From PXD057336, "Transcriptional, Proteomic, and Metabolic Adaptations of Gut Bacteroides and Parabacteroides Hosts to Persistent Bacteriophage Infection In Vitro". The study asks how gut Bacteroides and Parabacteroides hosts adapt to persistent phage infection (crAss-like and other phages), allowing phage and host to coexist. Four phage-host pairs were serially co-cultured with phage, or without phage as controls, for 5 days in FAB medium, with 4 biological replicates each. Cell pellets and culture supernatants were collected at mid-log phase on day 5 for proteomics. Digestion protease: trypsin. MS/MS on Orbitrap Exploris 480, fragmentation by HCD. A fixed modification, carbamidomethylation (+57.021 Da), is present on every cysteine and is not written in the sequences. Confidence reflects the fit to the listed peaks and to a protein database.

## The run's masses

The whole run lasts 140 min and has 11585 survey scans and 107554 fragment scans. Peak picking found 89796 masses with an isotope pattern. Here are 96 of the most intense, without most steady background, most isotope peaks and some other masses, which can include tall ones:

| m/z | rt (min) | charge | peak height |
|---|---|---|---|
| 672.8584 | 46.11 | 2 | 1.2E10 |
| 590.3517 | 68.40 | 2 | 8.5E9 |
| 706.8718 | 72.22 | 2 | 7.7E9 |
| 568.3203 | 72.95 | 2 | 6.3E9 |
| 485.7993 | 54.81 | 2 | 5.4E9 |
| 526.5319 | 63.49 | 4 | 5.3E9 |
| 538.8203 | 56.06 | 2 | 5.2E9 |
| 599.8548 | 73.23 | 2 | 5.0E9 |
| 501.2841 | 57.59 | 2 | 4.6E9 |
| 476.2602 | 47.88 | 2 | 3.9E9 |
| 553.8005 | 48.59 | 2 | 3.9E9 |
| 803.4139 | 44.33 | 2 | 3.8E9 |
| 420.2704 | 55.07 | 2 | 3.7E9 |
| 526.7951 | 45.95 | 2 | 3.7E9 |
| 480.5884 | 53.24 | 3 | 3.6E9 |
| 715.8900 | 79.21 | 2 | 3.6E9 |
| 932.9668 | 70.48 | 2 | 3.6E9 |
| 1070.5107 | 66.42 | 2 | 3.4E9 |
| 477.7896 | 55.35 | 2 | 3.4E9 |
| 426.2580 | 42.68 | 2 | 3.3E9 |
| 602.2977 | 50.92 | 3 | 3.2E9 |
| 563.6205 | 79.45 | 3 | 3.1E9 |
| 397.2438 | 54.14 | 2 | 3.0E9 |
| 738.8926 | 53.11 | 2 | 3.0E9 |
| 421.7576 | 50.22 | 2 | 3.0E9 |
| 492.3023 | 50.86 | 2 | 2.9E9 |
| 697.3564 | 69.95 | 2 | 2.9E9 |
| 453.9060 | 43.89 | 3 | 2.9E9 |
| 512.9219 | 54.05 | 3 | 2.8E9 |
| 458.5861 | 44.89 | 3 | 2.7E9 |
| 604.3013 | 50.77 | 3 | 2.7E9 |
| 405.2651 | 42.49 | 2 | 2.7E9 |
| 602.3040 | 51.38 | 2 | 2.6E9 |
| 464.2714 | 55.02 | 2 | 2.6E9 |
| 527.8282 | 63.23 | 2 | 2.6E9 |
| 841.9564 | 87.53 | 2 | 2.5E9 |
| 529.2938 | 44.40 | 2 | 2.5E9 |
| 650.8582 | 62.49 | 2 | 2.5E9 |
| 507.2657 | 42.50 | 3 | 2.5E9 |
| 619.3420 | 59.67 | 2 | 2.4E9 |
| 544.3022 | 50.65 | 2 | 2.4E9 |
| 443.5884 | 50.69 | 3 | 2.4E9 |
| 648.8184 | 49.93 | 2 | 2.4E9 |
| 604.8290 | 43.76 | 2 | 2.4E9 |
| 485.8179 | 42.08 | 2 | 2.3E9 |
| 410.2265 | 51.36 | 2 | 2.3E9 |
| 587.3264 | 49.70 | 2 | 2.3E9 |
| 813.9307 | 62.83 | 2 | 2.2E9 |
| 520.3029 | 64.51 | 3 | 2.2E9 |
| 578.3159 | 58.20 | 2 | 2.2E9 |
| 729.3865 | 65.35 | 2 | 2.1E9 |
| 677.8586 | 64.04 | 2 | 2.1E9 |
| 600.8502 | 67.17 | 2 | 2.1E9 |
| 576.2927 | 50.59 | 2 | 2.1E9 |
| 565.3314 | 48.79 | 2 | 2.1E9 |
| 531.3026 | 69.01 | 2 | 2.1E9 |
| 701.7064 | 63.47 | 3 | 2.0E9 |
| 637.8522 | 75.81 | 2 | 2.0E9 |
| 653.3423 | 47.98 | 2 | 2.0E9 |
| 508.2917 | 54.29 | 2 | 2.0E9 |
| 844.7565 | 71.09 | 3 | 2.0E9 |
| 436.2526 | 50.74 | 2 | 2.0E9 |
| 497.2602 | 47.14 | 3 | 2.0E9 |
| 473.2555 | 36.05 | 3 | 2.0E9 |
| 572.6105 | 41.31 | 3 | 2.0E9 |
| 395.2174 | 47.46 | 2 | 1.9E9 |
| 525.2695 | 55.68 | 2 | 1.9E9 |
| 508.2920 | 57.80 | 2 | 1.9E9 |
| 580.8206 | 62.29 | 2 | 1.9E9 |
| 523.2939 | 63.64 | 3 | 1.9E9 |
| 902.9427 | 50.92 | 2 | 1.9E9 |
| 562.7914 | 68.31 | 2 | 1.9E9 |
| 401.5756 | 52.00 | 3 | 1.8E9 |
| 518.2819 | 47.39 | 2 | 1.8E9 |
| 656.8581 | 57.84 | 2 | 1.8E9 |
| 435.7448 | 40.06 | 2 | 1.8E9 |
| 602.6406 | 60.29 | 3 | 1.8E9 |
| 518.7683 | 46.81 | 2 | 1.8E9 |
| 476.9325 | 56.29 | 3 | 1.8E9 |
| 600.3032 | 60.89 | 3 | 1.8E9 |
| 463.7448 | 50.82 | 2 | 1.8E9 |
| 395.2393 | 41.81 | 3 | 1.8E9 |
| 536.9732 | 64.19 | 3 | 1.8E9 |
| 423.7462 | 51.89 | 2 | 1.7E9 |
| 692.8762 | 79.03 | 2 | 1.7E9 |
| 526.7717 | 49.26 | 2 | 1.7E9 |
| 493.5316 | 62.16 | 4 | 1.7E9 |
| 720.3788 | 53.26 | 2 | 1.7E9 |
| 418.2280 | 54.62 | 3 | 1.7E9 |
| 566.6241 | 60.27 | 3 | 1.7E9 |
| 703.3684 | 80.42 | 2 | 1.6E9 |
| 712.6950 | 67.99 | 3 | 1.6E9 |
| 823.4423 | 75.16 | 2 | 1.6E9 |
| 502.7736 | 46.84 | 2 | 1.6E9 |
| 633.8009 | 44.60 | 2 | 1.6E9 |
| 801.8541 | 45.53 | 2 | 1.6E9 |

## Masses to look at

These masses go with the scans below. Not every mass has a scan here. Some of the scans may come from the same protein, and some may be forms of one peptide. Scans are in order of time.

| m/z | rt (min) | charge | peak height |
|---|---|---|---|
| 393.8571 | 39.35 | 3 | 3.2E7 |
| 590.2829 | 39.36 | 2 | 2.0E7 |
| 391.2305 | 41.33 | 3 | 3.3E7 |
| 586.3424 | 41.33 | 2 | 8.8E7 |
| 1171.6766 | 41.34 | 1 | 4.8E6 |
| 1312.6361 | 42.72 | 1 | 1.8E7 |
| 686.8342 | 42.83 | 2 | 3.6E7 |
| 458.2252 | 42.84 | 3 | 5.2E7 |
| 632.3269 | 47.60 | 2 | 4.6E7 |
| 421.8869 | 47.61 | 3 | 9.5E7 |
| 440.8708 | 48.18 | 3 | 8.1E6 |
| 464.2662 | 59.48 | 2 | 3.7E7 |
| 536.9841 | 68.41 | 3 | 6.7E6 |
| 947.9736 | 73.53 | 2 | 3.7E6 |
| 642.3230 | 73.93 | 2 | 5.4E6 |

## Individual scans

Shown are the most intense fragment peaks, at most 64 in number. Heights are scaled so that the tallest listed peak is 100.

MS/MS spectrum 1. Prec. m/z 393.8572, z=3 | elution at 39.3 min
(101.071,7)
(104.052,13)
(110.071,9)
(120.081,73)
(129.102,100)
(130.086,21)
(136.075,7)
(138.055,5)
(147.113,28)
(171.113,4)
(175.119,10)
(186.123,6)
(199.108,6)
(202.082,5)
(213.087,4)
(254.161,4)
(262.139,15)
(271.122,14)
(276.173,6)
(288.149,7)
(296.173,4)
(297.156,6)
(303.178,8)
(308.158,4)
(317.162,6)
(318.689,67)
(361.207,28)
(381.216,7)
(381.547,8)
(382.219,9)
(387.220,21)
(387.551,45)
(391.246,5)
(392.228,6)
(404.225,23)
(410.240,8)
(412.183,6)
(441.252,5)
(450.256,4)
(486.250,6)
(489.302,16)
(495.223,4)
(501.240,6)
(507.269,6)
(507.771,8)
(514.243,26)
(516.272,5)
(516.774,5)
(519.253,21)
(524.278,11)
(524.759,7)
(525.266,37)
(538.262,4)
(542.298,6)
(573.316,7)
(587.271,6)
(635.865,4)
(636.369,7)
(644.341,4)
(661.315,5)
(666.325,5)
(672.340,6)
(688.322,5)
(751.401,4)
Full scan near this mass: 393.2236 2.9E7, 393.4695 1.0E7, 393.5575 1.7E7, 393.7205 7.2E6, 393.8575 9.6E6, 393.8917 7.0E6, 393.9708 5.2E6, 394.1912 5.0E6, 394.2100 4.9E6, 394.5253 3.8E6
Sequence: MRPEFDTQR (prob. 99%)
Assignments:
imm. F: 120.081
b4: 514.243
y3: 404.225
y4: 519.253
b2-NH3: 271.122
imm. M: 104.052
y1: 175.119
y2: 303.178
y8++: 524.759
imm. Q: 101.071
b2: 288.149
y4-H2O: 501.240
a4: 486.250
b5: 661.315
y5: 666.325

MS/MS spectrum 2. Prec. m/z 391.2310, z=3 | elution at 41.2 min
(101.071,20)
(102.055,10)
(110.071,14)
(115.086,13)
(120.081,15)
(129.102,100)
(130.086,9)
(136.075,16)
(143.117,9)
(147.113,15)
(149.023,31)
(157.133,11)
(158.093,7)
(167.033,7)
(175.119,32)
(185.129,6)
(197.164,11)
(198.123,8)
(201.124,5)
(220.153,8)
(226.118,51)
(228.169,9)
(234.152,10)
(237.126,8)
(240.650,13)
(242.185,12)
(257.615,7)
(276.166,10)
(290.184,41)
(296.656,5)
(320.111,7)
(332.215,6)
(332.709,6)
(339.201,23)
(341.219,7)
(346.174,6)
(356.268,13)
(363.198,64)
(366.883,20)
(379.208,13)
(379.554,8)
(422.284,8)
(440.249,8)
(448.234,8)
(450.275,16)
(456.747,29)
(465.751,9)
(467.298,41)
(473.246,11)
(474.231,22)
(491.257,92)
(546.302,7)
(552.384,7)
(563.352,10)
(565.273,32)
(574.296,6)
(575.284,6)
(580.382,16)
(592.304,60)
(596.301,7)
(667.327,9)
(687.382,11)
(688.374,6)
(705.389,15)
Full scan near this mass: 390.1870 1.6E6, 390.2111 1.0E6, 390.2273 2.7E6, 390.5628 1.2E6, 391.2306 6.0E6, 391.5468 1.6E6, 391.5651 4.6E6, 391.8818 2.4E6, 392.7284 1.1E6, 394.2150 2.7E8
Sequence: KLPQLTQSTR (prob. 99%)
Assignments:
y4: 491.257
y3: 363.198
y5: 592.304
int(PQ): 226.118
b4: 467.298
y1: 175.119
y8-H2O++: 456.747
int(LPQ): 339.201
y4-NH3: 474.231
imm. Q: 101.071
b5: 580.382
b4-NH3: 450.275
y6: 705.389
b2: 242.185
y4-H2O: 473.246
y6-H2O: 687.382
y2: 276.166
b5-NH3: 563.352
b4++: 234.152
y8++: 465.751
int(PQ-CO): 198.123
y4-H2O++: 237.126
b8-NH3++: 440.249
a5: 552.384
y1-NH3: 158.093
b6++: 341.219
b6-H2O++: 332.215
b6-NH3++: 332.709
y3-NH3: 346.174
y5-H2O: 574.296
y5-NH3: 575.284
y5++: 296.656

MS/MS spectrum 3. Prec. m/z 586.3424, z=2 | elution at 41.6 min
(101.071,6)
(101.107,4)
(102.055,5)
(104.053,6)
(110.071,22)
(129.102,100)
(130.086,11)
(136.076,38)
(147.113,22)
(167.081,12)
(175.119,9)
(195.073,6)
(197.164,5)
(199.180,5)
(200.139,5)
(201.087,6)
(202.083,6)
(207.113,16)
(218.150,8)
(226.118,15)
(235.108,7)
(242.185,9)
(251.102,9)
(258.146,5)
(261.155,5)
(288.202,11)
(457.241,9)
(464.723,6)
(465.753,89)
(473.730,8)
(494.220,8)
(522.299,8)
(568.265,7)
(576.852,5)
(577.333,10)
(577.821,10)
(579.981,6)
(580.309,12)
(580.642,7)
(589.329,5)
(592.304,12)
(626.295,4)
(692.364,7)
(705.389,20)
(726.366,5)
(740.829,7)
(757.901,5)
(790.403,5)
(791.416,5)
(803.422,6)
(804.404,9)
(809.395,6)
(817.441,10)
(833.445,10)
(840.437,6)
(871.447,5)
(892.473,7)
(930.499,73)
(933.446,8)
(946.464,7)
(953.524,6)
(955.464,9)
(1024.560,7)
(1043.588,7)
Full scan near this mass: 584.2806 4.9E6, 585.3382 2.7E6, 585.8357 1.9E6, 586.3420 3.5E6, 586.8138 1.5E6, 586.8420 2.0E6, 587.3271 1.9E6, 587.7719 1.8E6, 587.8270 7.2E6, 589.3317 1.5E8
The same neutral mass as scan 2, at another charge and at about the same time. The peaks in common include that scan's b2, y1, y5, y6 and y8++.
Sequence: KLPQLTQSTR (prob. 99%)
Assignments:
y8++: 465.753
y8: 930.499
y6: 705.389
y5: 592.304
precursor-H2O++: 577.333
y7: 833.445
y8-NH3++: 457.241
y1: 175.119
b2: 242.185
y9++: 522.299
y9: 1043.588
imm. Q: 101.071
a1: 101.107

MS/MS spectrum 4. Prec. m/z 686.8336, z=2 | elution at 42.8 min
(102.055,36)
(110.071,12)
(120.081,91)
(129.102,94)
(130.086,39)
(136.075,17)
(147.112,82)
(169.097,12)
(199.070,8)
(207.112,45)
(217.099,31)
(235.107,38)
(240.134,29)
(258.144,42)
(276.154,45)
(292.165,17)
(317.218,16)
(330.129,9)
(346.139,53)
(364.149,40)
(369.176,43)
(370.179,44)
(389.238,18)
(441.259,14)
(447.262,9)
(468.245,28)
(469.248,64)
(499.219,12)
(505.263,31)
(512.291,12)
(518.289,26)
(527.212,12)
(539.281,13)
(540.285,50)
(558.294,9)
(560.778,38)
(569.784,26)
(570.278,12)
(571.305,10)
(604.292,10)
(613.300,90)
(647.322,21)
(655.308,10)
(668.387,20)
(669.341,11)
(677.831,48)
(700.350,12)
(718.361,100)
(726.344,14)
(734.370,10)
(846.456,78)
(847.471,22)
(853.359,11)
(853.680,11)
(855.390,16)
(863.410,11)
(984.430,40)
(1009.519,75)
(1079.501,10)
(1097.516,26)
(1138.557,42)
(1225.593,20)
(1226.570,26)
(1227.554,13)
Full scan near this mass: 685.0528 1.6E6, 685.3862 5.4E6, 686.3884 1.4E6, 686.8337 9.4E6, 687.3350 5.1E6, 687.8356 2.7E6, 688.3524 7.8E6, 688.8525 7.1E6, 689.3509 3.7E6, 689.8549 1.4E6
Sequence: FSEYKAEEIEK (prob. 99%)
Assignments:
y6: 718.361
y1-H2O: 129.102
imm. F: 120.081
y10++: 613.300
y1: 147.112
y7: 846.456
y8: 1009.519
b3-H2O: 346.139
precursor-H2O++: 677.831
a2: 207.112
y2: 276.154
y2-H2O: 258.144
y9: 1138.557
b8: 984.430
b3: 364.149
y1-NH3: 130.086
b2: 235.107
y9-H2O++: 560.778
imm. E: 102.055
y8++: 505.263
b2-H2O: 217.099
y9++: 569.784
b9: 1097.516
y5: 647.322
y10: 1225.593
y3: 389.238
imm. Y: 136.075
int(YK): 292.165
b7: 855.390
b6: 726.344
y6-H2O: 700.350
b4: 527.212
a4: 499.219
b5: 655.308
b9-H2O: 1079.501
y10-H2O++: 604.292
int(AEE): 330.129

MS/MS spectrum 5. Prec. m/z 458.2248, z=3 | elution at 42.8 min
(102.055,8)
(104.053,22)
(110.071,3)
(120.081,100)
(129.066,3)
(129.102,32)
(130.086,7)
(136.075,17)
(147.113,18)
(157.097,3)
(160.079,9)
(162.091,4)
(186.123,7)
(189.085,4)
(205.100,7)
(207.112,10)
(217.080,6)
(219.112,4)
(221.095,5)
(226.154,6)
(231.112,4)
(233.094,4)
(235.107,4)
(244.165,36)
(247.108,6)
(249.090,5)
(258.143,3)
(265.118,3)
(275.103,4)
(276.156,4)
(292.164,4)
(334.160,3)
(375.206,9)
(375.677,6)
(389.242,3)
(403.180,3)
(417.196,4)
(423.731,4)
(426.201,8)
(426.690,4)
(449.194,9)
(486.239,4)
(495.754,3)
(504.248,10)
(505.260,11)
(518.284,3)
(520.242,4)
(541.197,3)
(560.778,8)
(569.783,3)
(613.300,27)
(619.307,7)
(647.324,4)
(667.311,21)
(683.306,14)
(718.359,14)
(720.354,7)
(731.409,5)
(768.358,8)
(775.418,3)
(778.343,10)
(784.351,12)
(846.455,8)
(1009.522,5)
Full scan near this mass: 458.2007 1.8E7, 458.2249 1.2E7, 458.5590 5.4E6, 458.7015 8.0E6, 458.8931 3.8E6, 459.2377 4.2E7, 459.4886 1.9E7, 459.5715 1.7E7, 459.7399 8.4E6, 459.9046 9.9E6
Same neutral mass as scan 4, at another charge and at about the same time. The peaks in common include that scan's y3, y5, y6, y7, y8, y8++, y9++ and y10++.
Sequence: FSEYKAEEIEK (prob. 99%)
Assignments:
imm. F: 120.081
y1-H2O: 129.102
y10++: 613.300
y1: 147.113
imm. Y: 136.075
y6: 718.359
y8++: 505.260
a2: 207.112
y7: 846.455
imm. E: 102.055
y9-H2O++: 560.778
y1-NH3: 130.086
int(SE): 217.080
y8: 1009.522
y7++: 423.731
b2: 235.107
int(SE-CO): 189.085
y5: 647.324
int(YK): 292.164
y2: 276.156
y2-H2O: 258.143
y9++: 569.783
y4: 518.284
y3: 389.242
Likely co-fragmented peptide: M(+15.99)TYEMPK (2+, m/z 458.20): y2 244.165, b2 249.090, y3 375.206, y4 504.248, b4 541.197, y5 667.311, y6 768.358

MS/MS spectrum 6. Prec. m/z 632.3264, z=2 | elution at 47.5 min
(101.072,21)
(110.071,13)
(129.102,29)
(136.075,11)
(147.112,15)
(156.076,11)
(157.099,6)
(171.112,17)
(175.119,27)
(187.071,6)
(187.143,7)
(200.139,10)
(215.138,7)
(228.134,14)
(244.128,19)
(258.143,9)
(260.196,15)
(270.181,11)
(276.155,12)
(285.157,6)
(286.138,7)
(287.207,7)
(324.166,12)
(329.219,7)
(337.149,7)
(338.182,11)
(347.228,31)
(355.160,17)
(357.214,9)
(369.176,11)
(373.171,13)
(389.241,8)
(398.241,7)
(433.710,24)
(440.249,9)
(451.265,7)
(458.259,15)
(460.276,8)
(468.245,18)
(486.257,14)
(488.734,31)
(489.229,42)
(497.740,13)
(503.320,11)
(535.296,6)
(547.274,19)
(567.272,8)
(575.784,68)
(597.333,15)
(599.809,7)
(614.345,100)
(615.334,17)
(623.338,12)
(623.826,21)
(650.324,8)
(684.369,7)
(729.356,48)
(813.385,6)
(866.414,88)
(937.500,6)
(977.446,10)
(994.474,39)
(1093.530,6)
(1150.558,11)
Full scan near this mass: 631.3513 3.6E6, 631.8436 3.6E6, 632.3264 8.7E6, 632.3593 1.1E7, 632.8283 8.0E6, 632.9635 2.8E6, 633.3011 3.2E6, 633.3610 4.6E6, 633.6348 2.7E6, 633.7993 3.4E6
Sequence: IGVQHDYIYR (prob. 99%)
Assignments:
y6: 866.414
y9++: 575.784
y5: 729.356
y7-NH3++: 489.229
y7: 994.474
y7-H2O++: 488.734
y1: 175.119
y6++: 433.710
imm. Q: 101.072
y8++: 547.274
b2: 171.112
int(VQ): 228.134
imm. H: 110.071
y7++: 497.740
imm. Y: 136.075
b3: 270.181
y2: 338.182
y9: 1150.558
y7-NH3: 977.446
int(VQ-CO): 200.139
y9-NH3++: 567.272
b6: 650.324
y3: 451.265
b4: 398.241
b7: 813.385
b5: 535.296
int(GVQ): 285.157

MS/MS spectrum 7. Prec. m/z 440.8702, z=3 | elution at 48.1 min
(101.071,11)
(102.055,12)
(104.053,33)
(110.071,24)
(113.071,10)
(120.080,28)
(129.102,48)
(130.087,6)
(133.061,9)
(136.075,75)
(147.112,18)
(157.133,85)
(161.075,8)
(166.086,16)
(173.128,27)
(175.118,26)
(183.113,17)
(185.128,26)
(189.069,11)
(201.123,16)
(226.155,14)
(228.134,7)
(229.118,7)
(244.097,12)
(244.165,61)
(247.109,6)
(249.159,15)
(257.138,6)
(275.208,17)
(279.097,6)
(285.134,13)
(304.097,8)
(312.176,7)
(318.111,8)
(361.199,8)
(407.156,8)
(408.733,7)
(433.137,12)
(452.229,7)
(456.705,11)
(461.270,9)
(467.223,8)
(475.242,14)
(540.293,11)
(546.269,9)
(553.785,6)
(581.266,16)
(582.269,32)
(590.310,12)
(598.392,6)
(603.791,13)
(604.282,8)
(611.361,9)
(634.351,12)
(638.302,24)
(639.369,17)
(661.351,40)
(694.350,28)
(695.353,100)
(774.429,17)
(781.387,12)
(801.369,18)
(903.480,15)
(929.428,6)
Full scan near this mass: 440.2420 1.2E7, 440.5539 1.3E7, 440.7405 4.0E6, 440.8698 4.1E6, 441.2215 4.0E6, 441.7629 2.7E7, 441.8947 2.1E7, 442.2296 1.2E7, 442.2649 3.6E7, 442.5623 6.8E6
Sequence: LYDQYYYHR (prob. 99%)
Assignments:
imm. Y: 136.075
y1: 175.118
imm. H: 110.071
y4: 638.302
y5: 801.369
a2: 249.159
y3: 475.242
imm. Q: 101.071
y6-NH3++: 456.705
y2: 312.176
y6: 929.428

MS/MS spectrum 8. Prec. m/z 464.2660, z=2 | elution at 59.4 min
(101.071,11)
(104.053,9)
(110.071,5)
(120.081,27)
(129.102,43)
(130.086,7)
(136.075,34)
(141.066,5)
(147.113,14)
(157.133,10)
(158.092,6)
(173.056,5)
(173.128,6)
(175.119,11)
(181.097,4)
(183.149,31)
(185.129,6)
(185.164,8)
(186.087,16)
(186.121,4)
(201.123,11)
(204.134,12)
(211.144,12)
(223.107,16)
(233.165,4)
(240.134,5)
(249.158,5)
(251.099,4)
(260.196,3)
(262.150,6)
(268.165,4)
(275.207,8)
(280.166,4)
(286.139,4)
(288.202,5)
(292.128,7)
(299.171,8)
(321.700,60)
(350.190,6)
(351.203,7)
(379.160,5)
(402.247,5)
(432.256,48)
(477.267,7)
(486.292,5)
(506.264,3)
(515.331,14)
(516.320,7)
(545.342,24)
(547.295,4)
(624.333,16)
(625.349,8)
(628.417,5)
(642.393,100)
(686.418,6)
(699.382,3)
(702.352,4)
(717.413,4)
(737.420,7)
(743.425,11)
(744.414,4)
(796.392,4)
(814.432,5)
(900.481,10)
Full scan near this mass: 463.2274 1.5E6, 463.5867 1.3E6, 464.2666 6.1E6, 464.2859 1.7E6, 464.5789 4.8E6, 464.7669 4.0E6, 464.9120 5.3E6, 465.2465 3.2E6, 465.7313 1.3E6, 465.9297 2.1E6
Sequence: GDIPIGISR (prob. 99%)
Assignments:
y6: 642.393
y6++: 321.700
y4: 432.256
y5: 545.342
y1: 175.119
y1-NH3: 158.092
y2: 262.150
b2: 173.056
int(PIG): 268.165
b3: 286.139

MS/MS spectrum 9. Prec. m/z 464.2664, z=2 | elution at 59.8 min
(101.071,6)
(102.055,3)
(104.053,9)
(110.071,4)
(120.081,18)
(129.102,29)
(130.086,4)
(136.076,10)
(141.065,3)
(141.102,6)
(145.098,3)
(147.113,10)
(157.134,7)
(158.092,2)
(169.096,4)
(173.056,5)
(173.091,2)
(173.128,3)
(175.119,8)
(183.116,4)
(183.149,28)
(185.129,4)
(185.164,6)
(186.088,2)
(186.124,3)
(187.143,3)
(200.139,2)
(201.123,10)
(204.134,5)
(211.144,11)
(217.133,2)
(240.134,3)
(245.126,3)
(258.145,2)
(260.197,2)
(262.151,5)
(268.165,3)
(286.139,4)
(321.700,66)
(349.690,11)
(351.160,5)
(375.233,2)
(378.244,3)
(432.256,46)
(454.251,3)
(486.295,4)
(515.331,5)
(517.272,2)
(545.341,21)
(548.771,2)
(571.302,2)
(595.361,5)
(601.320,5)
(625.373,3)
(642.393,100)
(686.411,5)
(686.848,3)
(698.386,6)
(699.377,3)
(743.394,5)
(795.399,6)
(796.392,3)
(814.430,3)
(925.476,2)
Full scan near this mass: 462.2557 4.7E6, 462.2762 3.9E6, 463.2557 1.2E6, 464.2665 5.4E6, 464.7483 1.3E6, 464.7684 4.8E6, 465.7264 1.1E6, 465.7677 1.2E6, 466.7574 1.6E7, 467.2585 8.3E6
The same precursor as scan 8 and at about the same time. Shared peaks include scan 8's b2, b3, y1, y2, y4, y5, y6 and y6++.
Sequence: GDIPIGISR (prob. 99%)
Assignments:
y6: 642.393
y6++: 321.700
y4: 432.256
int(IP-CO): 183.149
y5: 545.341
int(IP): 211.144
int(IS): 201.123
y1: 175.119
b2: 173.056
y2: 262.151
b3: 286.139
int(IS-CO): 173.128
y7++: 378.244
y2-NH3: 245.126
int(PIG): 268.165
y3: 375.233
a3: 258.145
y1-NH3: 158.092

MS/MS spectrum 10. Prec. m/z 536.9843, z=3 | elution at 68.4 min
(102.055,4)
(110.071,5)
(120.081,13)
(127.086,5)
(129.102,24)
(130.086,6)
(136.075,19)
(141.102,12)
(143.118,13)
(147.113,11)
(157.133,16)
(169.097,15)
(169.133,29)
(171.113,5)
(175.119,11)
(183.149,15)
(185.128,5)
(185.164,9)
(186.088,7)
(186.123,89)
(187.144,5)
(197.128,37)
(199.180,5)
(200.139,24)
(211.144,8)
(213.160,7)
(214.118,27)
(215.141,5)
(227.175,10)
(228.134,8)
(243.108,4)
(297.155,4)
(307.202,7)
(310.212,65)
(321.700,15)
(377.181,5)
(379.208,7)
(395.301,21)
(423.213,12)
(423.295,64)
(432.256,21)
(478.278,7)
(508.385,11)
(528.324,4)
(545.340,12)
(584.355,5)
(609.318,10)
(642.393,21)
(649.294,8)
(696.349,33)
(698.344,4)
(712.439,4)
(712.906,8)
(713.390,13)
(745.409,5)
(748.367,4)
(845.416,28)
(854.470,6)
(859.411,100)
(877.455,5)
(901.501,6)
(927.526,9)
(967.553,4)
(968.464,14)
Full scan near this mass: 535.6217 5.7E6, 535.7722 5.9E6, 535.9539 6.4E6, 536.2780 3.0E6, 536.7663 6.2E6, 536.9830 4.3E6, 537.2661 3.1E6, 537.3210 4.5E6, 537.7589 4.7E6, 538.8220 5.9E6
Compared with scan 9, the neutral mass is about 681.41 Da heavier. The peaks in common include scan 9's y1, y4, y5, y6 and y6++. Shifted by that mass: that scan's b2 to 854.470 (b9 here), b3 to 967.553 (b10 here).
Sequence: ANGVVLKGDIPIGISR (prob. 90%)
Assignments:
y4: 432.256
y6: 642.393
y6++: 321.700
y5: 545.340
y1: 175.119
y9: 927.526
b2: 186.088
b9: 854.470
b10: 967.553
y14++: 712.439
b3: 243.108
Likely co-fragmented peptide: NVYSMVGFR (2+, m/z 536.76): b2 214.118, b3 377.181, y3 379.208, y4 478.278, y5 609.318, y6 696.349, y7 859.411

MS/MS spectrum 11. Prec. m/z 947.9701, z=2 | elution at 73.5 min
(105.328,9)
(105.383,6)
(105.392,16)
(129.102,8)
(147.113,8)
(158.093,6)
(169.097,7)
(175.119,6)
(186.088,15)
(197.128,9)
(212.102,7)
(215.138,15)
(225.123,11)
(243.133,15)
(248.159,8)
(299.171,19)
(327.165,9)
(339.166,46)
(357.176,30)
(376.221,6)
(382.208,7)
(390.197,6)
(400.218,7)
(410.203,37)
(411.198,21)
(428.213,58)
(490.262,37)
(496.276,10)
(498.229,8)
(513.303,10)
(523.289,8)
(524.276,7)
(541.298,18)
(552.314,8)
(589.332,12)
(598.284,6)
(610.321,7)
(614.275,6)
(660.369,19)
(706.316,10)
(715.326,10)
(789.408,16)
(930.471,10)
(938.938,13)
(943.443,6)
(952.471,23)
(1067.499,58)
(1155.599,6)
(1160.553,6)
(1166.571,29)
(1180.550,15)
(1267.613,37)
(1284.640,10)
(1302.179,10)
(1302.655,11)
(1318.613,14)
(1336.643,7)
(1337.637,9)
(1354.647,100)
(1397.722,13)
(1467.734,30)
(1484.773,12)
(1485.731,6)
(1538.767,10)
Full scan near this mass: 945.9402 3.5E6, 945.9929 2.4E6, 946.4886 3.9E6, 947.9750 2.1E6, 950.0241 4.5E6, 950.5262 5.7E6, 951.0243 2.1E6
Sequence: ELNALSTVDYEAVNQTK (prob. 99%)
Assignments:
y12: 1354.647
y9: 1067.499
b4: 428.213
b3-H2O: 339.166
y11: 1267.613
b4-H2O: 410.203
y4: 490.262
b3: 357.176
y13: 1467.734
y10: 1166.571
y8: 952.471
y6: 660.369
int(LNA): 299.171
b5: 541.298
y7: 789.408
int(NA): 186.088
a2: 215.138
b2: 243.133
y5: 589.332
b2-H2O: 225.123
a5: 513.303
y14: 1538.767
y12-H2O iso1: 1337.637
y1-H2O: 129.102
y2: 248.159
y1: 147.113
b5-H2O: 523.289
a4: 400.218
y12-H2O: 1336.643
b5-NH3: 524.276
b6-H2O: 610.321
int(NA-CO): 158.093
y3: 376.221

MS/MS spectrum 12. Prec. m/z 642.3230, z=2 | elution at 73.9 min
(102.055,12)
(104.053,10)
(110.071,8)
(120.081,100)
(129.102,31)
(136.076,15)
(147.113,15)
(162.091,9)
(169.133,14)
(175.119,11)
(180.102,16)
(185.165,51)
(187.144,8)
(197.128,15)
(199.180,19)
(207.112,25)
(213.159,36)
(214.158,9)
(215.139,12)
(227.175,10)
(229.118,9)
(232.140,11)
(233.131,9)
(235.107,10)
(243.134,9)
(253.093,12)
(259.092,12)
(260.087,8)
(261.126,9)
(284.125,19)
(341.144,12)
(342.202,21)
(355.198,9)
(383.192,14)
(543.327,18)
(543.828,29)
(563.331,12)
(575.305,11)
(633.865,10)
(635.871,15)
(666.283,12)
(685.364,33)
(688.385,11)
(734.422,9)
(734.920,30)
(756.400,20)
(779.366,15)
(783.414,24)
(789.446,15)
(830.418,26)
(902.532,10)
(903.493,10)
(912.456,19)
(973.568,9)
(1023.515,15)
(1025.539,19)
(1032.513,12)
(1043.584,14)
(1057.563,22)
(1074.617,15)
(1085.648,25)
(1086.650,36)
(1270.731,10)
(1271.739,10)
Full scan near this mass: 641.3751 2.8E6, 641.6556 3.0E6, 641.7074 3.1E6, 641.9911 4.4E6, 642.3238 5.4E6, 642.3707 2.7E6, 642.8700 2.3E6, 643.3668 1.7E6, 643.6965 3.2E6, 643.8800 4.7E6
Sequence: EEIEGYGIAFR (prob. 65%)
Assignments:
imm. F: 120.081
y7: 783.414
y8: 912.456
y9: 1025.539
imm. Y: 136.076
y5: 563.331
b2: 259.092
a1: 102.055
y1: 175.119
Likely co-fragmented peptide: FSGDMDPVTALTIDKGQK (3+, m/z 641.65): y1 147.113, b2 235.107, y7 789.446, y8 902.532, y9 973.568, y10 1074.617, y12 1270.731

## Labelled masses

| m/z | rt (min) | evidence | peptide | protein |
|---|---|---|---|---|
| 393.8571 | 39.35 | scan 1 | MRPEFDTQR | 4-alpha-glucanotransferase (A0A3E4KYL9) |
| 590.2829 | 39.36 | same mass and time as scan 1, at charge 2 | MRPEFDTQR | 4-alpha-glucanotransferase (A0A3E4KYL9) |
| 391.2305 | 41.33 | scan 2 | KLPQLTQSTR | 4-alpha-glucanotransferase (A0A3E4KYL9) |
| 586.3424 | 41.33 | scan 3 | KLPQLTQSTR | 4-alpha-glucanotransferase (A0A3E4KYL9) |
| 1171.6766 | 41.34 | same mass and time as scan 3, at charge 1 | KLPQLTQSTR | 4-alpha-glucanotransferase (A0A3E4KYL9) |
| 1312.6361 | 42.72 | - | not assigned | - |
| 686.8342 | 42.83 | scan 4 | FSEYKAEEIEK | 4-alpha-glucanotransferase (A0A3E4KYL9) |
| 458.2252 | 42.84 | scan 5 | FSEYKAEEIEK | 4-alpha-glucanotransferase (A0A3E4KYL9) |
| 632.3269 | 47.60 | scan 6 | IGVQHDYIYR | 4-alpha-glucanotransferase (A0A3E4KYL9) |
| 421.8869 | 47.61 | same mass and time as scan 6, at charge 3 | IGVQHDYIYR | 4-alpha-glucanotransferase (A0A3E4KYL9) |
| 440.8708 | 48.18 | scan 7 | LYDQYYYHR | 4-alpha-glucanotransferase (A0A3E4KYL9) |
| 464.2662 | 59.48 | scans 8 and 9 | GDIPIGISR | 4-alpha-glucanotransferase (A0A3E4KYL9) |
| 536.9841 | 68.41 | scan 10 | ANGVVLKGDIPIGISR | 4-alpha-glucanotransferase (A0A3E4KYL9) |
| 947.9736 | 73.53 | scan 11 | ELNALSTVDYEAVNQTK | 4-alpha-glucanotransferase (A0A3E4KYL9) |
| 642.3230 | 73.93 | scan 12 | EEIEGYGIAFR (uncertain) | 4-alpha-glucanotransferase (A0A3E4KYL9), if the peptide is right |

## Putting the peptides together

- Scans 1, 2, 3, 4, 5, 6, 7, 8, 9, 10 and 11: 8 peptides of 4-alpha-glucanotransferase (DWX27_15675, A0A3E4KYL9, Bacteroides intestinalis). These scans cover residues 337-353, 409-419, 454-469, 619-627, 671-680, 693-701 and 713-722 of its 899 residues. Scan 12 may belong here too.